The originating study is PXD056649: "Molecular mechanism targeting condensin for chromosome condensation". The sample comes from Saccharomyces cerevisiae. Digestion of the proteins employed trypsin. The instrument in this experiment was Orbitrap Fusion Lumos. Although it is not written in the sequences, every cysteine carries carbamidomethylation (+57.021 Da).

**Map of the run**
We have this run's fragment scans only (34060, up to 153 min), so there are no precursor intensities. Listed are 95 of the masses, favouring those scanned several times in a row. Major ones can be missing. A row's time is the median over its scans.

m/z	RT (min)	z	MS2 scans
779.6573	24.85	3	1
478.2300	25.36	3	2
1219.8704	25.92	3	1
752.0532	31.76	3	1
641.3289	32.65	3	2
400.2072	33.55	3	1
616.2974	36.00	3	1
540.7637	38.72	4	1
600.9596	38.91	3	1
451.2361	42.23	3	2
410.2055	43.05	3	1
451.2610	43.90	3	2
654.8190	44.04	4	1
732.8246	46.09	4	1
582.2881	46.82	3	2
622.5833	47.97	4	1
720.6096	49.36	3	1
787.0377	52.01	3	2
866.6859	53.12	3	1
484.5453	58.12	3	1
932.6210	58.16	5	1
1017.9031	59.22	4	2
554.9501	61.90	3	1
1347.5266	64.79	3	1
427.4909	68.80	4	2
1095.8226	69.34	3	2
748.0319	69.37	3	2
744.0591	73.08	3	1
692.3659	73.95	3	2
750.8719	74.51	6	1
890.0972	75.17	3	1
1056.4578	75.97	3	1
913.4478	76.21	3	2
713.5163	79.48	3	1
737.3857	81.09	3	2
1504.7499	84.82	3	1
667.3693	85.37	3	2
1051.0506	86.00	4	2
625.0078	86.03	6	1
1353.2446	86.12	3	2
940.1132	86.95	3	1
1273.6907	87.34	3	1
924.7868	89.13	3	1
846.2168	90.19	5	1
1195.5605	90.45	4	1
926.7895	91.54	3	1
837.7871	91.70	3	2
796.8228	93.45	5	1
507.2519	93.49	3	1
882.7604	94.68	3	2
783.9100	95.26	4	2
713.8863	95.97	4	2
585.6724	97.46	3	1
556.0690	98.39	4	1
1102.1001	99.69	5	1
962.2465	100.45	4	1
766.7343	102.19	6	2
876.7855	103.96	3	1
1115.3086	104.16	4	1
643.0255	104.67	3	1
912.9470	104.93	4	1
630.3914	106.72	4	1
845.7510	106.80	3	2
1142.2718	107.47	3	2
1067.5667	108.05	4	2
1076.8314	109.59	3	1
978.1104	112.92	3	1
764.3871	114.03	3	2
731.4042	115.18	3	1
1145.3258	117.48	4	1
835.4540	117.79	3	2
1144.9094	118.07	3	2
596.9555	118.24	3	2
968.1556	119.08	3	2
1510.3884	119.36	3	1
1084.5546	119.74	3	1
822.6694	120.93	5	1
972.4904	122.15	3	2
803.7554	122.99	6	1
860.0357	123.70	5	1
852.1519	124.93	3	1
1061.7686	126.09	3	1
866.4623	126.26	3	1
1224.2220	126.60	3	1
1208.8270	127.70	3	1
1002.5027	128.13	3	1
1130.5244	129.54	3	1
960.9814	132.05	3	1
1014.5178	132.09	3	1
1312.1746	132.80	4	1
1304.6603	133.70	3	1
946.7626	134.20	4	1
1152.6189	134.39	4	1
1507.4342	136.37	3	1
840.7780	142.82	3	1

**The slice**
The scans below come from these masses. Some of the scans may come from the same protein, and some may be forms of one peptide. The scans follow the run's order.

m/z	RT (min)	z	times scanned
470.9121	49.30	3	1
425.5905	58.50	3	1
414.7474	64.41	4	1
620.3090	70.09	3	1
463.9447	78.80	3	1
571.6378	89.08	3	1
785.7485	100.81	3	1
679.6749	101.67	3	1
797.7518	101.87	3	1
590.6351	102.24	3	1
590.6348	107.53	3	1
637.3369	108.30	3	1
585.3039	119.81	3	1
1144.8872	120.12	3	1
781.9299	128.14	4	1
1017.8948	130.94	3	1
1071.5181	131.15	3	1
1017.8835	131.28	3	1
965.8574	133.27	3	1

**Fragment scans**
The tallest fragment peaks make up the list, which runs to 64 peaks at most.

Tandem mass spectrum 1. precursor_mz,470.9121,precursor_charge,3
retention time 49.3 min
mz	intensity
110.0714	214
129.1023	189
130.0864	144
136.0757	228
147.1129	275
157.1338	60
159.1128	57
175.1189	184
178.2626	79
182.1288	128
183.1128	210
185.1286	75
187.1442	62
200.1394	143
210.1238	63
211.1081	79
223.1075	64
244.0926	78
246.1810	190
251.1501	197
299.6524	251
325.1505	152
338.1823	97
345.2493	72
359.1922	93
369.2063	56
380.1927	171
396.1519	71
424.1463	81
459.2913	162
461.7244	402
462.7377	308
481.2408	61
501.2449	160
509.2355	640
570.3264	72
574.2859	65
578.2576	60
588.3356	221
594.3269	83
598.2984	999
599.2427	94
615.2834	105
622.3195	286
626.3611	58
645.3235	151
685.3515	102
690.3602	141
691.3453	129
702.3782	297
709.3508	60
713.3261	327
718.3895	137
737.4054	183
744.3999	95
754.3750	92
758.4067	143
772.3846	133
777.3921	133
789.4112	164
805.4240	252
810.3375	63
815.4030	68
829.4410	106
Match: IHEELSNENVVK, 0.99
Protein: Ubiquitin carboxyl-terminal hydrolase 11 (UBP11, P36026)
Peak assignments:
- 509.2355: b4
- 702.3782: y6
- 622.3195: b5
- 147.1129: y1
- 588.3356: y5
- 110.0714: imm(H)
- 251.1501: b2
- 246.1810: y2
- 129.1023: y1-18
- 380.1927: b3
- 789.4112: y7
- 459.2913: y4
- 130.0864: y1-17
- 772.3846: y7-17
- 691.3453: b6-18
- 685.3515: y6-17
- 594.3269: a5
- 345.2493: y3
- 570.3264: y5-18
- 396.1519: int(HEE)
- 481.2408: a4
- 709.3508: b6

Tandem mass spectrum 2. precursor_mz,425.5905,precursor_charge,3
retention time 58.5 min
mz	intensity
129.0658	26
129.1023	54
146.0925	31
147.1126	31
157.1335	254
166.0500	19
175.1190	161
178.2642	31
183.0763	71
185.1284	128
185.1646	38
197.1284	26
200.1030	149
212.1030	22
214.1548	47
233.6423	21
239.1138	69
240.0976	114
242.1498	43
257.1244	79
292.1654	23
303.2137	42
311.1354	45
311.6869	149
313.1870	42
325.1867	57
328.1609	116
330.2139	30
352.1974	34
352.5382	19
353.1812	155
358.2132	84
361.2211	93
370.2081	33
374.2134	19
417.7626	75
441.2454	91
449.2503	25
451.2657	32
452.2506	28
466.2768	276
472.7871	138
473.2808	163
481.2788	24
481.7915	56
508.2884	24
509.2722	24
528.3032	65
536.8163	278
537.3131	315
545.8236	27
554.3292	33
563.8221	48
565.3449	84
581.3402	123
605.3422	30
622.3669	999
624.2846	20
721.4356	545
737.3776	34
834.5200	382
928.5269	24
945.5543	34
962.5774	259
Match: LAQQLVGVYKR, 0.99
Protein: Structural maintenance of chromosomes protein 4 (SMC4, Q12267)
Peak assignments:
- 622.3669: y5
- 721.4356: y6
- 834.5200: y7
- 466.2768: y3
- 962.5774: y8
- 157.1335: a2
- 473.2808: y8-17(2+)
- 175.1190: y1
- 200.1030: int(AQ)
- 311.6869: y5(2+)
- 185.1284: b2
- 581.3402: y10(2+)
- 328.1609: int(AQQ)
- 361.2211: y6(2+)
- 441.2454: b4
- 565.3449: y4
- 257.1244: int(QQ)
- 417.7626: y7(2+)
- 481.7915: y8(2+)
- 214.1548: int(QL-28)
- 242.1498: int(QL)
- 303.2137: y2
- 313.1870: b3
- 945.5543: y8-17
- 554.3292: b5
- 370.2081: int(QQL)
- 605.3422: y5-17
- 545.8236: y9(2+)
- 449.2503: y3-17
- 292.1654: int(YK)
- 233.6423: y3(2+)

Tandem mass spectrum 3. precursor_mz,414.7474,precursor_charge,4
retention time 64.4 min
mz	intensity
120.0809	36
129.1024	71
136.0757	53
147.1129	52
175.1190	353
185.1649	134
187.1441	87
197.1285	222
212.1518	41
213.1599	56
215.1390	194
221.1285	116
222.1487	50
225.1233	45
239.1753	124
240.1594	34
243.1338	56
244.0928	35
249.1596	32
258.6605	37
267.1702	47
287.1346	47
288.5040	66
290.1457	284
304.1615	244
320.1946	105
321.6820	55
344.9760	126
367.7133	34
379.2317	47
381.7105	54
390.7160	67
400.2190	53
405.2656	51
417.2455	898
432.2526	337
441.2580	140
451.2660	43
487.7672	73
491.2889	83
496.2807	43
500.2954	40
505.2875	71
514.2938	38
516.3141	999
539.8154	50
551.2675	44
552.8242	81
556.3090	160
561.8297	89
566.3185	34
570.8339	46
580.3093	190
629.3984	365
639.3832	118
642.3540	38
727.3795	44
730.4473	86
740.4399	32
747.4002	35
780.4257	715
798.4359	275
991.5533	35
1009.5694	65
Match: ELTVLQNKTQQLIK, 0.30; else other, 0.70
Protein: Vacuolar protein-sorting-associated protein 24 (VPS24, P36095), if the peptide is right
Peak assignments:
- 780.4257: b7-18
- 629.3984: y5
- 798.4359: b7
- 215.1390: a2
- 187.1441: y3(2+)
- 730.4473: y6
- 505.2875: b9-18(2+)
- 129.1024: y1-18
- 1009.5694: b9-18
- 243.1338: b2
- 147.1129: y1
- 225.1233: b2-18
- 514.2938: b9(2+)
- 642.3540: b11(2+)

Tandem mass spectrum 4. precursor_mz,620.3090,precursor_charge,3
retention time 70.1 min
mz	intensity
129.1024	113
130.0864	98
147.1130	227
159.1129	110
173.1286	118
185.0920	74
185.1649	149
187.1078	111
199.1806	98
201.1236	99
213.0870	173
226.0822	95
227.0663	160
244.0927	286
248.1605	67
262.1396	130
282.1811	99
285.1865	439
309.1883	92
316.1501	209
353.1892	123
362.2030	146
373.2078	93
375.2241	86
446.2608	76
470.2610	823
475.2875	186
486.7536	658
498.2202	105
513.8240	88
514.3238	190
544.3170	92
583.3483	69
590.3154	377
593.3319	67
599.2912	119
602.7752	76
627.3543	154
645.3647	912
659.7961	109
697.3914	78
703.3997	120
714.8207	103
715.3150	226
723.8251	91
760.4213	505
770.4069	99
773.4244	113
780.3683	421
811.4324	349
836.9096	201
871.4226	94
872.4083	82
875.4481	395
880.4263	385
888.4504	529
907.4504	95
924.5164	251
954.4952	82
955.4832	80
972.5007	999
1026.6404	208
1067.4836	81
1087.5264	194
Match: VSIIQNHCGQEFALDK, 0.99
Protein: Triacylglycerol lipase 4 (TGL4, P36165)
Peak assignments:
- 780.3683: y13(2+)
- 880.4263: y15(2+)
- 147.1130: y1
- 715.3150: y12-17(2+)
- 836.9096: y14(2+)
- 262.1396: y2
- 129.1024: y1-18
- 187.1078: b2
- 159.1129: a2
- 659.7961: y11(2+)
- 714.8207: y12-18(2+)
- 282.1811: b3-18
- 130.0864: y1-17
- 907.4504: y8
- 871.4226: y15-18(2+)
- 723.8251: y12(2+)
- 375.2241: y3
- 1067.4836: y9
- 602.7752: y10(2+)
- 446.2608: y4
- 593.3319: y5

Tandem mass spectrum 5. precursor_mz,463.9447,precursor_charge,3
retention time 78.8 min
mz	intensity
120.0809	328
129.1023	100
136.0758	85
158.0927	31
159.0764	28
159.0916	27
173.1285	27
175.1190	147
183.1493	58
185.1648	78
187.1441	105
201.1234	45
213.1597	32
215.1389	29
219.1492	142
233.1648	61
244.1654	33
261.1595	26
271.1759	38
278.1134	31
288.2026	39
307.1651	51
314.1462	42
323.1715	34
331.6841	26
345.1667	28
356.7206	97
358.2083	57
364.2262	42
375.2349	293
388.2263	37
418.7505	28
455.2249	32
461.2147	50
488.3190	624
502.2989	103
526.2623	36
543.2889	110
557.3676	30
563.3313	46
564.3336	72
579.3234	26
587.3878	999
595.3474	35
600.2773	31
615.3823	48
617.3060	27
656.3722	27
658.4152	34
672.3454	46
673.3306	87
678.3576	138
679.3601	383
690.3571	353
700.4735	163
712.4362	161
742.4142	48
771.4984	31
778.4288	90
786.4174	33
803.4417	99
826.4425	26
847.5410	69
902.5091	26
Match: TKNAQFIVISLR, 0.98
Protein: Structural maintenance of chromosomes protein 4 (SMC4, Q12267)
Peak assignments:
- 587.3878: y5
- 488.3190: y4
- 690.3571: b6
- 120.0809: imm(F)
- 375.2349: y3
- 700.4735: y6
- 175.1190: y1
- 543.2889: b5
- 803.4417: b7
- 673.3306: b6-17
- 185.1648: int(IV-28)
- 847.5410: y7
- 233.1648: int(FI-28)
- 358.2083: y3-17
- 461.2147: int(NAQF)
- 672.3454: b6-18
- 201.1234: int(IS)
- 314.1462: int(NAQ)
- 288.2026: y2
- 271.1759: y2-17
- 526.2623: b5-17
- 786.4174: b7-17
- 213.1597: int(IV)
- 158.0927: y1-17
- 173.1285: int(IS-28)
- 261.1595: int(FI)
- 902.5091: b8

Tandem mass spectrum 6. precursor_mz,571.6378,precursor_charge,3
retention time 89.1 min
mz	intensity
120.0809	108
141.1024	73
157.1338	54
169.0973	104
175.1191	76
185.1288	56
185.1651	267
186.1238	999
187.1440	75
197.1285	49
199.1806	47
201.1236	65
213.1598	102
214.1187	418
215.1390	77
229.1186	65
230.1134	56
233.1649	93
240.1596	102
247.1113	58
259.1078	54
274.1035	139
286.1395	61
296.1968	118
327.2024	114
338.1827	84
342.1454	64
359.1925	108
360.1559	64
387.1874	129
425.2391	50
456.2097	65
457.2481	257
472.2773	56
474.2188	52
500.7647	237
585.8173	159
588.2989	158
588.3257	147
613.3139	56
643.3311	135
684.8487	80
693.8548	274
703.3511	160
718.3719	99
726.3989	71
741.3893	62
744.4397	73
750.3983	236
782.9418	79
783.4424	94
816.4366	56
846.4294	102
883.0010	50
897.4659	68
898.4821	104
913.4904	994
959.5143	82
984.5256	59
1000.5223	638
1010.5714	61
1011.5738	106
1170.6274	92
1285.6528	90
Match: NVITDGLSPIDHIYR, 0.99
Protein: Ubiquitin carboxyl-terminal hydrolase 11 (UBP11, P36026)
Peak assignments:
- 186.1238: a2
- 913.4904: y7
- 1000.5223: y8
- 214.1187: b2
- 693.8548: y12(2+)
- 185.1651: int(VI-28)
- 457.2481: y7(2+)
- 500.7647: y8(2+)
- 750.3983: y13(2+)
- 703.3511: y5
- 585.8173: y10(2+)
- 588.3257: y4
- 274.1035: int(TDG)
- 643.3311: y11(2+)
- 387.1874: int(ITDG)
- 327.2024: b3
- 213.1598: int(VI)
- 1170.6274: y10
- 1285.6528: y11
- 338.1827: y2
- 684.8487: y12-18(2+)
- 215.1390: int(IT)
- 175.1191: y1
- 187.1440: int(IT-28)
- 897.4659: b9
- 201.1236: int(LS)
- 229.1186: int(ID)
- 741.3893: y13-18(2+)
- 286.1395: int(DGL)
- 816.4366: y6
- 197.1285: int(IT-18)

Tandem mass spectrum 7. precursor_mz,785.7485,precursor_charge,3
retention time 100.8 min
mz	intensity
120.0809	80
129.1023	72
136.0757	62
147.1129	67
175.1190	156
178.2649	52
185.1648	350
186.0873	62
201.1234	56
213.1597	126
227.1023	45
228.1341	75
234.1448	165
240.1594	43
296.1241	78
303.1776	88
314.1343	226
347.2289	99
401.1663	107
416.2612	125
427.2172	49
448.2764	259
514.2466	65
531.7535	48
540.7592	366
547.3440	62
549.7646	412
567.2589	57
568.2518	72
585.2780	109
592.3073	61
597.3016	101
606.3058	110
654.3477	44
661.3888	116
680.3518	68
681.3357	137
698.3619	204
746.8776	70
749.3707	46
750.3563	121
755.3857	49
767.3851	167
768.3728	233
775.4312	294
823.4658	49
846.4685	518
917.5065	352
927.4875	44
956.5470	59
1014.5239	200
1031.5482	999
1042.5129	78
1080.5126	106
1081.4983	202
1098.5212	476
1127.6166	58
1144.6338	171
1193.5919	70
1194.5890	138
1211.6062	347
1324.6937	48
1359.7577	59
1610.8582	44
Match: QTFHALSPTDLINAANNVTLSK, 0.99
Protein: Pumilio homology domain family member 4 (PUF4, P25339)
Peak assignments:
- 1031.5482: y10
- 846.4685: y8
- 1098.5212: b10
- 549.7646: b10(2+)
- 540.7592: b10-18(2+)
- 917.5065: y9
- 1211.6062: b11
- 775.4312: y7
- 448.2764: y4
- 768.3728: b7-17
- 314.1343: int(PTD)
- 698.3619: b6
- 1081.4983: b10-17
- 1014.5239: y10-17
- 1144.6338: y11
- 767.3851: b7-18
- 234.1448: y2
- 1194.5890: b11-17
- 681.3357: b6-17
- 661.3888: y6
- 606.3058: b11(2+)
- 585.2780: b5
- 401.1663: int(SPTD)
- 1080.5126: b10-18
- 597.3016: b11-18(2+)
- 347.2289: y3
- 120.0809: imm(F)
- 296.1241: int(PTD-18)
- 228.1341: int(IN)
- 568.2518: b5-17
- 129.1023: y1-18
- 746.8776: b14-17(2+)
- 1193.5919: b11-18
- 680.3518: b6-18
- 147.1129: y1
- 514.2466: b4
- 186.0873: int(NA)
- 547.3440: y5
- 201.1234: int(LS)
- 755.3857: b14(2+)
- 427.2172: int(PTDL)
- 1324.6937: b12
- 654.3477: int(PTDLIN)

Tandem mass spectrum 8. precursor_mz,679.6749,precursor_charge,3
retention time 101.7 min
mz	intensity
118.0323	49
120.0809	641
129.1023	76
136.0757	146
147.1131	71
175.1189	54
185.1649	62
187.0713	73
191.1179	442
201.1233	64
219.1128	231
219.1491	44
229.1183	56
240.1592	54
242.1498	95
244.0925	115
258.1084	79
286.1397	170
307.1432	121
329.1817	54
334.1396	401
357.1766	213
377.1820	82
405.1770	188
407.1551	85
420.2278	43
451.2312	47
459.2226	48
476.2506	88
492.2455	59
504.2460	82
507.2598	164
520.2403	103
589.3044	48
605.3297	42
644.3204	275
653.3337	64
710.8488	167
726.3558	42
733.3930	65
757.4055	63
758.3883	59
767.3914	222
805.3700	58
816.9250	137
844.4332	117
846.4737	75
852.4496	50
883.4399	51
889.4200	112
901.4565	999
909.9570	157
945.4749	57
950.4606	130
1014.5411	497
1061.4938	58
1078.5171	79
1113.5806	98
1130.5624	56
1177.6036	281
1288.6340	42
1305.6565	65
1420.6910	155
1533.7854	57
Match: FADAVLDQYIGSIHSLCK, 0.99
Protein: Pumilio homology domain family member 4 (PUF4, P25339)
Peak assignments:
- 901.4565: y8
- 120.0809: imm(F)
- 1014.5411: y9
- 191.1179: a2
- 334.1396: b3
- 1177.6036: y10
- 644.3204: y5
- 219.1128: b2
- 767.3914: y13(2+)
- 357.1766: int(LDQ)
- 405.1770: b4
- 286.1397: int(DAV)
- 710.8488: y12(2+)
- 507.2598: y4
- 909.9570: y16(2+)
- 1420.6910: y12
- 136.0757: imm(Y)
- 816.9250: y14(2+)
- 307.1432: y2
- 844.4332: y7
- 244.0925: int(DQ)
- 520.2403: int(LDQY)
- 476.2506: a5
- 407.1551: int(DQY)
- 377.1820: a4
- 504.2460: b5
- 258.1084: int(ADA)
- 129.1023: y1-18
- 187.0713: int(AD)
- 147.1131: y1
- 1305.6565: y11
- 653.3337: y11(2+)
- 201.1233: int(SI)
- 757.4055: y6
- 758.3883: y13-18(2+)
- 1533.7854: y13
- 945.4749: y17(2+)
- 229.1183: int(LD)
- 883.4399: y8-18
- 852.4496: y15(2+)
- 589.3044: y10(2+)
- 451.2312: y8(2+)
- 420.2278: y3
- 1288.6340: y11-17

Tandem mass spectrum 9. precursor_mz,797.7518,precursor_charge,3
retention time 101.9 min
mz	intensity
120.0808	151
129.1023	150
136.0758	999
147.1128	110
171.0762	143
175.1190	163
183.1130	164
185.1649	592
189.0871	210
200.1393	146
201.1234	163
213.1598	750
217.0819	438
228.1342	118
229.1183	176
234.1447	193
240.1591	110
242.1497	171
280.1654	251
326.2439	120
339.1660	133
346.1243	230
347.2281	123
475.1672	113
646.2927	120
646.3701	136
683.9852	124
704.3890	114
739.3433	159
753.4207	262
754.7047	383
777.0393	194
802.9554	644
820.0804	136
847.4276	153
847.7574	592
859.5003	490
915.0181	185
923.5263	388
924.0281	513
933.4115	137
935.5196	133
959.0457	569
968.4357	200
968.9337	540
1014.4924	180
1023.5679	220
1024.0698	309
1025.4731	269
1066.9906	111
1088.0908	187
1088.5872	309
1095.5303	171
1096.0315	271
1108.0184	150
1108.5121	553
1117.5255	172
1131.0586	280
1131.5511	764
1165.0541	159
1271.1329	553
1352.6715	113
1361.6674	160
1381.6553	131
Match: TDEEAQIVVDSLRPYTVQLSK, 0.99
Protein: Pumilio homology domain family member 4 (PUF4, P25339)
Peak assignments:
- 136.0758: imm(Y)
- 802.9554: y14(2+)
- 959.0457: y17(2+)
- 924.0281: y16(2+) M+1
- 859.5003: y15(2+)
- 217.0819: b2
- 923.5263: y16(2+)
- 1024.0698: y18(2+) M+1
- 1088.5872: y19(2+) M+1
- 753.4207: y13(2+)
- 346.1243: b3
- 1023.5679: y18(2+)
- 189.0871: a2
- 234.1447: y2
- 1088.0908: y19(2+)
- 915.0181: y16-17(2+)
- 1014.4924: b18-17(2+)
- 129.1023: y1-18
- 646.3701: y11(2+)
- 935.5196: y8
- 347.2281: y3
- 475.1672: b4
- 147.1128: y1

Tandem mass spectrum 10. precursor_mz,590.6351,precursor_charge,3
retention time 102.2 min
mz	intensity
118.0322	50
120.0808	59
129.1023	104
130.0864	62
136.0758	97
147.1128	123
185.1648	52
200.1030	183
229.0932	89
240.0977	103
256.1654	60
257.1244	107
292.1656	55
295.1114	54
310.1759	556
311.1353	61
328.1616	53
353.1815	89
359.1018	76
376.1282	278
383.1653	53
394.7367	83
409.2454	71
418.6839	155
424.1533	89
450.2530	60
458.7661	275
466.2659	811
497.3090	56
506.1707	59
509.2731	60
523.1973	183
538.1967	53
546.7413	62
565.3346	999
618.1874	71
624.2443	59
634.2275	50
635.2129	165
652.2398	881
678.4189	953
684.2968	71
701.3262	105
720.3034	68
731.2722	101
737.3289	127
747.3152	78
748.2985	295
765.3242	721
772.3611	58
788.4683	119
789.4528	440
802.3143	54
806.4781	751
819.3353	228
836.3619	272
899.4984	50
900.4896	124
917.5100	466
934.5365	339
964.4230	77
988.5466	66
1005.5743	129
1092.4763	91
Match: NNM[+15.9949]FELAQQLVGVYK, 0.99
Protein: Structural maintenance of chromosomes protein 4 (SMC4, Q12267)
Peak assignments:
- 565.3346: y5
- 678.4189: y6
- 652.2398: b5
- 466.2659: y4
- 806.4781: y7
- 765.3242: b6
- 310.1759: y2
- 917.5100: y8-17
- 789.4528: y7-17
- 934.5365: y8
- 748.2985: b6-17
- 376.1282: b3
- 836.3619: b7
- 819.3353: b7-17
- 200.1030: int(AQ)
- 523.1973: b4
- 635.2129: b5-17
- 1005.5743: y9
- 737.3289: a6
- 147.1128: y1
- 257.1244: int(QQ)
- 701.3262: b6-64
- 129.1023: y1-18
- 136.0758: imm(Y)
- 1092.4763: b9
- 229.0932: b2
- 424.1533: int(M[+15.9949]FE)
- 747.3152: b6-18
- 964.4230: b8
- 359.1018: b3-17
- 409.2454: y3
- 988.5466: y9-17
- 130.0864: y1-17
- 256.1654: int(VGV)
- 120.0808: imm(F)
- 506.1707: b4-17
- 624.2443: a5
- 772.3611: b7-64
- 292.1656: y2-18
- 295.1114: int(M[+15.9949]F)
- 538.1967: int(NM[+15.9949]FE)
- 328.1616: int(AQQ)
- 634.2275: b5-18

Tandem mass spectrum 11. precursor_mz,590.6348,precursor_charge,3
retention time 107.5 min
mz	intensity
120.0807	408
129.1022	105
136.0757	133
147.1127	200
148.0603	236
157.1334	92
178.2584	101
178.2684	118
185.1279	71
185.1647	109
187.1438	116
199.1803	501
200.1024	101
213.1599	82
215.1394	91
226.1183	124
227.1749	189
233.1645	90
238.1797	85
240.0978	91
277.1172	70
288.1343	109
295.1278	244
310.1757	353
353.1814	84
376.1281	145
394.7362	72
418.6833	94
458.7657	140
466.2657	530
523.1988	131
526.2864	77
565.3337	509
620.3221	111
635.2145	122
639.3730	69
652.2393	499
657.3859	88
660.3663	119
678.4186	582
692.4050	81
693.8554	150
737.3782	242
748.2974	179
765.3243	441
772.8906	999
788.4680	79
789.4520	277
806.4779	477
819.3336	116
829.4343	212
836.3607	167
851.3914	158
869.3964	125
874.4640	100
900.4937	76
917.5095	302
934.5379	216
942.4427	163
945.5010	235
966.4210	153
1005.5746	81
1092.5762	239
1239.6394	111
The same precursor as scan 10, but 5 min later. Shared peaks include that scan's y1, y2, y4, y5, y6, y7, y8 and y9.
Match: NNM[+15.9949]FELAQQLVGVYK, 0.99
Protein: Structural maintenance of chromosomes protein 4 (SMC4, Q12267)
Peak assignments:
- 678.4186: y6
- 466.2657: y4
- 565.3337: y5
- 652.2393: b5
- 806.4779: y7
- 765.3243: b6
- 120.0807: imm(F)
- 310.1757: y2
- 917.5095: y8-17
- 789.4520: y7-17
- 934.5379: y8
- 147.1127: y1
- 748.2974: b6-17
- 836.3607: b7
- 376.1281: b3
- 136.0757: imm(Y)
- 523.1988: b4
- 635.2145: b5-17
- 819.3336: b7-17
- 185.1647: int(LV-28)
- 129.1022: y1-18
- 200.1024: int(AQ)
- 157.1334: int(LA-28)
- 213.1599: int(LV)
- 1005.5746: y9
- 185.1279: int(LA)
- 277.1172: int(FE)

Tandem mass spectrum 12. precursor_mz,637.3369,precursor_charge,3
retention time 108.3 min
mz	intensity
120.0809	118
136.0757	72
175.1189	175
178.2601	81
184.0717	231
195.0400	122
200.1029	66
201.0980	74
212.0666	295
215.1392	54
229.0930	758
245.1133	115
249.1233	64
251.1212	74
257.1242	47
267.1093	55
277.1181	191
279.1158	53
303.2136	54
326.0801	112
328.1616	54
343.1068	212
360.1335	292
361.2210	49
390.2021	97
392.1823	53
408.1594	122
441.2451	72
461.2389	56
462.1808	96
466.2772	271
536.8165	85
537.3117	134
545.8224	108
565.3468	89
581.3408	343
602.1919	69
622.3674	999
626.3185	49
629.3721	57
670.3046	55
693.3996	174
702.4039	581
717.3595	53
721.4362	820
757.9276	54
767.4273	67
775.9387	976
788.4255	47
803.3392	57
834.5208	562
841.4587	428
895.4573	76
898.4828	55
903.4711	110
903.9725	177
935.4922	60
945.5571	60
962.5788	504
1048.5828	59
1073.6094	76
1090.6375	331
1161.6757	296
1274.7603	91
Relative to scan 2, the neutral mass is about 635.24 Da heavier. Shared peaks include scan 2's y4, y5, y6, y6(2+), y7, y8, y9(2+) and y10(2+).
Match: NNMFELAQQLVGVYKR, 0.99
Protein: Structural maintenance of chromosomes protein 4 (SMC4, Q12267)
Peak assignments:
- 622.3674: y5
- 775.9387: y13(2+)
- 721.4362: y6
- 229.0930: b2
- 702.4039: y12(2+)
- 834.5208: y7
- 962.5788: y8
- 841.4587: y14(2+)
- 581.3408: y10(2+)
- 1090.6375: y9
- 1161.6757: y10
- 212.0666: b2-17
- 360.1335: b3
- 466.2772: y3
- 343.1068: b3-17
- 277.1181: int(FE)
- 175.1189: y1
- 693.3996: y12-18(2+)
- 537.3117: y9-17(2+)
- 408.1594: int(MFE)
- 120.0809: imm(F)
- 545.8224: y9(2+)
- 390.2021: int(FEL)
- 1274.7603: y11
- 565.3468: y4
- 1073.6094: y9-17
- 201.0980: a2
- 251.1212: int(MF-28)
- 136.0757: imm(Y)
- 441.2451: int(LAQQ)
- 767.4273: y13-17(2+)
- 200.1029: int(AQ)
- 249.1233: int(FE-28)
- 945.5571: y8-17
- 629.3721: y11-17(2+)
- 803.3392: b7-17
- 461.2389: int(FELA)
- 898.4828: y15(2+)
- 328.1616: int(AQQ)
- 303.2136: y2
- 279.1158: int(MF)
- 361.2210: y6(2+)
- 257.1242: int(QQ)

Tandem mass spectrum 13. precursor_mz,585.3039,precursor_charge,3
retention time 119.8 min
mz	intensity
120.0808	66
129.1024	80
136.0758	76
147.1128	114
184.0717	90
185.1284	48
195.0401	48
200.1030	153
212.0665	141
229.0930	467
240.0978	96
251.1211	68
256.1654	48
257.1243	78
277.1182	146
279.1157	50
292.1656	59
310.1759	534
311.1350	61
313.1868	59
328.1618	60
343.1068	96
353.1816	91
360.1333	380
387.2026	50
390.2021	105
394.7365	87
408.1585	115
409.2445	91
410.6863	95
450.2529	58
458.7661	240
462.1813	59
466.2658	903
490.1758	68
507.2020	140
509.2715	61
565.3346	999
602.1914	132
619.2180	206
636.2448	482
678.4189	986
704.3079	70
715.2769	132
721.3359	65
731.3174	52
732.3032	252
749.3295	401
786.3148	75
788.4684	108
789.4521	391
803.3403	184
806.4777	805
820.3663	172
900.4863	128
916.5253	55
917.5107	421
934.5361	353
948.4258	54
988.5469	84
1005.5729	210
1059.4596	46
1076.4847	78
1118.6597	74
Against scan 11, this peptide measures about 15.99 Da lighter. The peaks in common include scan 11's y1, y2, y4, y5, y6, y7, y8 and y9. Shifted by that mass: that scan's b3 to 360.1333, b4 to 507.2020, b5 to 636.2448, b6 to 749.3295, b7 to 820.3663.
Match: NNMFELAQQLVGVYK, 0.99
Protein: Structural maintenance of chromosomes protein 4 (SMC4, Q12267)
Peak assignments:
- 565.3346: y5
- 678.4189: y6
- 466.2658: y4
- 806.4777: y7
- 310.1759: y2
- 636.2448: b5
- 229.0930: b2
- 917.5107: y8-17
- 749.3295: b6
- 789.4521: y7-17
- 360.1333: b3
- 934.5361: y8
- 732.3032: b6-17
- 1005.5729: y9
- 619.2180: b5-17
- 803.3403: b7-17
- 820.3663: b7
- 200.1030: int(AQ)
- 277.1182: int(FE)
- 212.0665: b2-17
- 507.2020: b4
- 408.1585: int(MFE)
- 147.1128: y1
- 390.2021: int(FEL)
- 343.1068: b3-17
- 409.2445: y3
- 988.5469: y9-17
- 129.1024: y1-18
- 1076.4847: b9
- 257.1243: int(QQ)
- 136.0758: imm(Y)
- 1118.6597: y10
- 251.1211: int(MF-28)
- 490.1758: b4-17
- 120.0808: imm(F)
- 721.3359: a6
- 509.2715: y13(3+)
- 328.1618: int(AQQ)
- 313.1868: int(LAQ)
- 292.1656: y2-18
- 948.4258: b8
- 731.3174: b6-18
- 279.1157: int(MF)
- 256.1654: int(VGV)
- 185.1284: int(LA)
- 1059.4596: b9-17

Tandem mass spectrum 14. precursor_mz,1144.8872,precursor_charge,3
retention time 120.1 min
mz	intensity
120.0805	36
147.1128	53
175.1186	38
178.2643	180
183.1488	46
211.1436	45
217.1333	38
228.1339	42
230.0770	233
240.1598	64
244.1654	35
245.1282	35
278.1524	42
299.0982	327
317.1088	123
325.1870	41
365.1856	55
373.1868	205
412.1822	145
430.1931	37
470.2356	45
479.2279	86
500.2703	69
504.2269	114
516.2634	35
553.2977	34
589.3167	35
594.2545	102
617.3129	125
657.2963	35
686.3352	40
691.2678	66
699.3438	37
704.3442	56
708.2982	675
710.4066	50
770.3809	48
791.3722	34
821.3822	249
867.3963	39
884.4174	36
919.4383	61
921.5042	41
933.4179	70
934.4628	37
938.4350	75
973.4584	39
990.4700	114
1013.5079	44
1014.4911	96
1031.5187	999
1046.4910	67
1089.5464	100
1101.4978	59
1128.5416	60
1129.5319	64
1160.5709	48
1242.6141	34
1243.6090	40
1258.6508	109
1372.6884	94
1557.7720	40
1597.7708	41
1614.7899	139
Match: NDSLPFQMLSSGAAVATQGGQNLNPLINDNSMK, 0.99
Protein: Pumilio homology domain family member 4 (PUF4, P25339)
Peak assignments:
- 1031.5187: y9
- 708.2982: y6
- 299.0982: b3-18
- 821.3822: y7
- 230.0770: b2
- 373.1868: int(PFQ)
- 412.1822: b4-18
- 1614.7899: y15
- 617.3129: int(PFQML)
- 317.1088: b3
- 504.2269: int(PFQM)
- 1258.6508: y11
- 594.2545: y5
- 1014.4911: y9-17
- 1372.6884: y12
- 479.2279: y4
- 933.4179: b8
- 1046.4910: b9
- 691.2678: y6-17
- 1128.5416: y10-17
- 704.3442: int(PFQMLS)
- 365.1856: y3
- 147.1128: y1
- 770.3809: y14-18(2+)
- 183.1488: int(LP-28)
- 470.2356: int(QNLN)
- 211.1436: int(LP)
- 1013.5079: y9-18
- 278.1524: y2
- 228.1339: int(NL)
- 325.1870: int(LNP)
- 1597.7708: y15-17
- 1557.7720: y14
- 217.1333: int(PF-28)
- 430.1931: b4
- 934.4628: y8
- 120.0805: imm(F)
- 516.2634: y9(2+)
- 245.1282: int(PF)
- 553.2977: int(PLIND)

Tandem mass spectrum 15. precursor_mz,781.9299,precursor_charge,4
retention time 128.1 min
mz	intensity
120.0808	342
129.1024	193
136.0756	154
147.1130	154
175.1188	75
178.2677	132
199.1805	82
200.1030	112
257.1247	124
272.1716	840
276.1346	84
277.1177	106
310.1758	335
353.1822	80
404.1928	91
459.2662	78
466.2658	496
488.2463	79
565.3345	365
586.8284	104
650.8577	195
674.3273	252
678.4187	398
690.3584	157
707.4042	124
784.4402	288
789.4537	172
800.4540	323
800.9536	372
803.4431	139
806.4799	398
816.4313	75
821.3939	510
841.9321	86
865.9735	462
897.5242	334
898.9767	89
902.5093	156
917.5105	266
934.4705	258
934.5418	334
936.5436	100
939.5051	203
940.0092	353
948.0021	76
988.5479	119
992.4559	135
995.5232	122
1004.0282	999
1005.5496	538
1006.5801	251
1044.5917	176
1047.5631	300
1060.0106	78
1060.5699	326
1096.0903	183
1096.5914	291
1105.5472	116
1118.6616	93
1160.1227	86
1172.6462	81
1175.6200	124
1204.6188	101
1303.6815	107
Relative to scan 13, this peptide measures about 1370.80 Da heavier. Recurring here: that scan's y1, y2, y4, y5, y6, y7, y8 and y10.
Match: TKNAQFIVISLRNNMFELAQQLVGVYK, 0.99
Protein: Structural maintenance of chromosomes protein 4 (SMC4, Q12267)
Peak assignments:
- 1004.0282: b17(2+)
- 466.2658: y4
- 865.9735: b15(2+)
- 806.4799: y7
- 678.4187: y6
- 800.9536: b14(2+) M+1
- 565.3345: y5
- 940.0092: b16(2+) M+1
- 120.0808: imm(F)
- 310.1758: y2
- 934.5418: y8
- 1060.5699: b18(2+)
- 800.4540: b14(2+)
- 1096.5914: b19(2+) M+1
- 917.5105: y8-17
- 939.5051: b16(2+)
- 129.1024: y1-18
- 1096.0903: b19(2+)
- 789.4537: y7-17
- 690.3584: b6
- 902.5093: b8
- 136.0756: imm(Y)
- 147.1130: y1
- 803.4431: b7
- 257.1247: int(QQ)
- 995.5232: b17-17(2+)
- 988.5479: y9-17
- 200.1030: int(AQ)
- 277.1177: int(FE)
- 1118.6616: y10
- 1160.1227: b20(2+)
- 276.1346: int(QF)
- 816.4313: b21(3+)

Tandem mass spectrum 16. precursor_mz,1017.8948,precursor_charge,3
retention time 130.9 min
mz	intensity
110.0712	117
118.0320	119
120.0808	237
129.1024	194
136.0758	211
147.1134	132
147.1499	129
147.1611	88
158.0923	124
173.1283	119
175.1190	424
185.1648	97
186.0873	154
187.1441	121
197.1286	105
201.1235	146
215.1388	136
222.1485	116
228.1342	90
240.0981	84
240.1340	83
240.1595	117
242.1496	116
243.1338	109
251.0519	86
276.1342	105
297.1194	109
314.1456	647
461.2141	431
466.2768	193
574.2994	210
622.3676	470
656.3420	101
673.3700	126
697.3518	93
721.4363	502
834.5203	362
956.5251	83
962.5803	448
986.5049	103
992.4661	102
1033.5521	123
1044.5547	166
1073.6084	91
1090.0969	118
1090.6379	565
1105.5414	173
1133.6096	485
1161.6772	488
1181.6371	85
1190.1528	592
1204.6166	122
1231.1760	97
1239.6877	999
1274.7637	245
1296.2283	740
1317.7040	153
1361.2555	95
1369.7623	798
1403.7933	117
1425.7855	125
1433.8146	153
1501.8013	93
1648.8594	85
Relative to scan 12, this peptide measures about 1141.67 Da heavier. Shared peaks include that scan's y3, y5, y6, y7, y8, y9, y10 and y11. Moved by the same mass: scan 12's b3 to 1501.8013 (b13 here).
Match: NAQFIVISLRNNMFELAQQLVGVYKR, 0.99
Protein: Structural maintenance of chromosomes protein 4 (SMC4, Q12267)
Peak assignments:
- 1239.6877: y21(2+)
- 1369.7623: y23(2+)
- 1296.2283: y22(2+)
- 314.1456: b3
- 1190.1528: y20(2+)
- 1090.6379: y9
- 721.4363: y6
- 1161.6772: y10
- 1133.6096: y19(2+)
- 622.3676: y5
- 962.5803: y8
- 461.2141: b4
- 175.1190: y1
- 834.5203: y7
- 1274.7637: y11
- 120.0808: imm(F)
- 136.0758: imm(Y)
- 574.2994: b5
- 466.2768: y3
- 186.0873: b2
- 201.1235: int(IS)
- 215.1388: int(EL-28)
- 673.3700: b6
- 158.0923: a2
- 1033.5521: y17(2+)
- 173.1283: int(IS-28)
- 1090.0969: y18(2+)
- 1403.7933: y12
- 242.1496: int(QL)
- 297.1194: b3-17
- 243.1338: int(EL)
- 276.1342: int(QF)
- 656.3420: b6-17
- 1231.1760: y21-17(2+)
- 1361.2555: y23-17(2+)
- 1501.8013: b13
- 1073.6084: y9-17
- 1648.8594: b14
- 1181.6371: y20-17(2+)

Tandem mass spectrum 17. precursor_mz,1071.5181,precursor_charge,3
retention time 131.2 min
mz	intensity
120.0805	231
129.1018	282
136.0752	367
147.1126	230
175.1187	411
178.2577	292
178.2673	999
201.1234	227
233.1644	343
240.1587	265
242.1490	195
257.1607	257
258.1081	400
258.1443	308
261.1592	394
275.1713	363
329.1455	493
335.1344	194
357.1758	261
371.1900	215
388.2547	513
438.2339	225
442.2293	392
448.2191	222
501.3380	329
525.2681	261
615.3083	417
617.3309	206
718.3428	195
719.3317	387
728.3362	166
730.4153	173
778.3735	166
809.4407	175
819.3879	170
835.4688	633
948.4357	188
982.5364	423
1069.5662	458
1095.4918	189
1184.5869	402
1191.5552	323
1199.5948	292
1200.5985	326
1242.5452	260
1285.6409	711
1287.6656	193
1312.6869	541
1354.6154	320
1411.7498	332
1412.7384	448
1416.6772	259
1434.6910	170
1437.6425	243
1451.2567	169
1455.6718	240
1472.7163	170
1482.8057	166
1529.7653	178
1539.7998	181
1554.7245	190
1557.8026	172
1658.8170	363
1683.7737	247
Match: AADAIFEETKDYTVELMTDSFGNYLIQK, 0.99
Protein: Pumilio homology domain family member 4 (PUF4, P25339)
Peak assignments:
- 1285.6409: y11
- 835.4688: y7
- 388.2547: y3
- 329.1455: b4
- 1069.5662: y9
- 982.5364: y8
- 1184.5869: y10
- 258.1081: b3
- 261.1592: int(IF)
- 442.2293: b5
- 719.3317: b13-18(2+)
- 136.0752: imm(Y)
- 275.1713: y2
- 1658.8170: y14
- 233.1644: int(IF-28)
- 501.3380: y4
- 1191.5552: b11
- 1354.6154: b12
- 258.1443: y2-17
- 129.1018: y1-18
- 1416.6772: y12
- 257.1607: y2-18
- 1683.7737: b15
- 1437.6425: b13-18
- 1455.6718: b13
- 120.0805: imm(F)
- 147.1126: y1
- 201.1234: int(TV)
- 448.2191: int(GNYL)
- 371.1900: int(ADAI)
- 242.1490: int(IQ)
- 718.3428: b7
- 335.1344: int(GNY)
- 1554.7245: b14
- 948.4357: b9
- 1529.7653: y13
- 728.3362: b13(2+)

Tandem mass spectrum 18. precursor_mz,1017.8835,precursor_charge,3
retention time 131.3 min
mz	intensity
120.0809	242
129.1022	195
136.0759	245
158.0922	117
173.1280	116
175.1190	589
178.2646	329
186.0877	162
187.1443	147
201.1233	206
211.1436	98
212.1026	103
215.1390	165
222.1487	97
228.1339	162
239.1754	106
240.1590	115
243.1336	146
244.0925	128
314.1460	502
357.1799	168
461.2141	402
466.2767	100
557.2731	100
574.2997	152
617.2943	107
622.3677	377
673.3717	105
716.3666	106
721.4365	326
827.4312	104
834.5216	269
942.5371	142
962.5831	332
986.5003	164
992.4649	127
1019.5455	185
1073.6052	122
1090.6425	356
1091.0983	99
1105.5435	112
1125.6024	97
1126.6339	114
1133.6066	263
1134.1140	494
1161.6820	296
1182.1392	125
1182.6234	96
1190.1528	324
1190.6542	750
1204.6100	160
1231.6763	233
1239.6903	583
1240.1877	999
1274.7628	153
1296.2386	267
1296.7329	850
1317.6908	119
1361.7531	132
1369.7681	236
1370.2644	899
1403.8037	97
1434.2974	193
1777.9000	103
Same precursor as scan 16 and at about the same time. Shared peaks include that scan's y10, y11, y12, y19(2+), y20(2+), y21(2+), y22(2+) and y23(2+).
Match: NAQFIVISLRNNMFELAQQLVGVYKR, 0.90
Protein: Structural maintenance of chromosomes protein 4 (SMC4, Q12267)
Peak assignments:
- 1240.1877: y21(2+) M+1
- 1190.6542: y20(2+) M+1
- 175.1190: y1
- 1239.6903: y21(2+)
- 314.1460: b3
- 1134.1140: y19(2+) M+1
- 461.2141: b4
- 622.3677: y5
- 1090.6425: y9
- 962.5831: y8
- 721.4365: y6
- 1190.1528: y20(2+)
- 1161.6820: y10
- 834.5216: y7
- 1296.2386: y22(2+)
- 1133.6066: y19(2+)
- 136.0759: imm(Y)
- 120.0809: imm(F)
- 1369.7681: y23(2+)
- 201.1233: int(IS)
- 215.1390: int(EL-28)
- 186.0877: b2
- 1274.7628: y11
- 574.2997: b5
- 243.1336: int(EL)
- 1073.6052: y9-17
- 158.0922: a2
- 173.1280: int(IS-28)
- 673.3717: b6
- 1777.9000: b15
- 557.2731: b5-17
- 466.2767: y3
- 1403.8037: y12

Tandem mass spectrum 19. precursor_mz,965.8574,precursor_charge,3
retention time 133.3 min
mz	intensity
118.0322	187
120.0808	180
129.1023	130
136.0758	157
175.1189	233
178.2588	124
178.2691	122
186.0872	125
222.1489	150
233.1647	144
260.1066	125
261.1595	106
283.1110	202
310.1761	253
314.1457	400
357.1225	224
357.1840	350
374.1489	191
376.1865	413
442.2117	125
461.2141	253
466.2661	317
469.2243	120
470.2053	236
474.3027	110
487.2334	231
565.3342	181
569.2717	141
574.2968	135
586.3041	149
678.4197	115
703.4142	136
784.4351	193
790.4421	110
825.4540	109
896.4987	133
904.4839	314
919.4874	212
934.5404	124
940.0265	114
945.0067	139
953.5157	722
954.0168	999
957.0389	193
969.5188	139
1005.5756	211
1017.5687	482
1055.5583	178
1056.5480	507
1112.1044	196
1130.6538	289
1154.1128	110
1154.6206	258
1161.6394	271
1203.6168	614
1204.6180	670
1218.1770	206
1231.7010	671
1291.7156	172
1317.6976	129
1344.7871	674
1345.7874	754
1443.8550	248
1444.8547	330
Against scan 18, the neutral mass is about 156.08 Da lighter. Recurring here: that scan's b2, b3, b4 and b5. Moved by the same mass, divided by the ion's charge: that scan's y19(2+) to 1055.5583 (y18(2+) here), y20(2+) to 1112.1044 (y19(2+) here), y21(2+) to 1161.6394 (y20(2+) here), y22(2+) to 1218.1770 (y21(2+) here), y23(2+) to 1291.7156 (y22(2+) here).
Match: NAQFIVISLRNNMFELAQQLVGVYK, 0.99
Protein: Structural maintenance of chromosomes protein 4 (SMC4, Q12267)
Peak assignments:
- 314.1457: b3
- 466.2661: y4
- 1161.6394: y20(2+)
- 310.1761: y2
- 461.2141: b4
- 1005.5756: y9
- 1218.1770: y21(2+)
- 1112.1044: y19(2+)
- 565.3342: y5
- 120.0808: imm(F)
- 1055.5583: y18(2+)
- 1291.7156: y22(2+)
- 136.0758: imm(Y)
- 574.2968: b5
- 129.1023: y1-18
- 186.0872: b2
- 934.5404: y8
- 678.4197: y6

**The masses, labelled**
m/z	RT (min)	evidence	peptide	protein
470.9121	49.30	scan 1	IHEELSNENVVK	UBP11
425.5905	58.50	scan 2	LAQQLVGVYKR	SMC4
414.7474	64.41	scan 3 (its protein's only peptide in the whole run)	ELTVLQNKTQQLIK (only a guess)	VPS24, if the peptide is right (rests on one peptide)
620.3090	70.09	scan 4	VSIIQNHCGQEFALDK	TGL4
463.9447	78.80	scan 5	TKNAQFIVISLR	SMC4
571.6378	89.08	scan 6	NVITDGLSPIDHIYR	UBP11
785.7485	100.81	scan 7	QTFHALSPTDLINAANNVTLSK	PUF4
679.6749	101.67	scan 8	FADAVLDQYIGSIHSLCK	PUF4
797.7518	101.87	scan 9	TDEEAQIVVDSLRPYTVQLSK	PUF4
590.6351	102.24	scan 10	NNM[+15.9949]FELAQQLVGVYK	SMC4
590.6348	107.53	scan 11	NNM[+15.9949]FELAQQLVGVYK	SMC4
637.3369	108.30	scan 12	NNMFELAQQLVGVYKR	SMC4
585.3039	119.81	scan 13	NNMFELAQQLVGVYK	SMC4
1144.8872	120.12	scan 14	NDSLPFQMLSSGAAVATQGGQNLNPLINDNSMK	PUF4
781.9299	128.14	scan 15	TKNAQFIVISLRNNMFELAQQLVGVYK	SMC4
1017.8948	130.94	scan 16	NAQFIVISLRNNMFELAQQLVGVYKR	SMC4
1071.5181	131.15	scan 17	AADAIFEETKDYTVELMTDSFGNYLIQK	PUF4
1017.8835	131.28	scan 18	NAQFIVISLRNNMFELAQQLVGVYKR	SMC4
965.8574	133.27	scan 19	NAQFIVISLRNNMFELAQQLVGVYK	SMC4

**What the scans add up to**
- Scans 1 and 6: 2 peptides of Ubiquitin carboxyl-terminal hydrolase 11 (UBP11, P36026). These scans cover residues 401-412 and 439-453 of its 717 residues.
- Scans 2, 5, 10, 11, 12, 13, 15, 16, 18 and 19: 7 peptides of Structural maintenance of chromosomes protein 4 (SMC4, Q12267). These scans cover residues 1373-1400 of its 1418 residues.
- Scans 7, 8, 9, 14 and 17: 5 peptides of Pumilio homology domain family member 4 (PUF4, P25339). These scans cover residues 120-152, 204-225, 556-573, 592-619 and 662-682 of its 888 residues.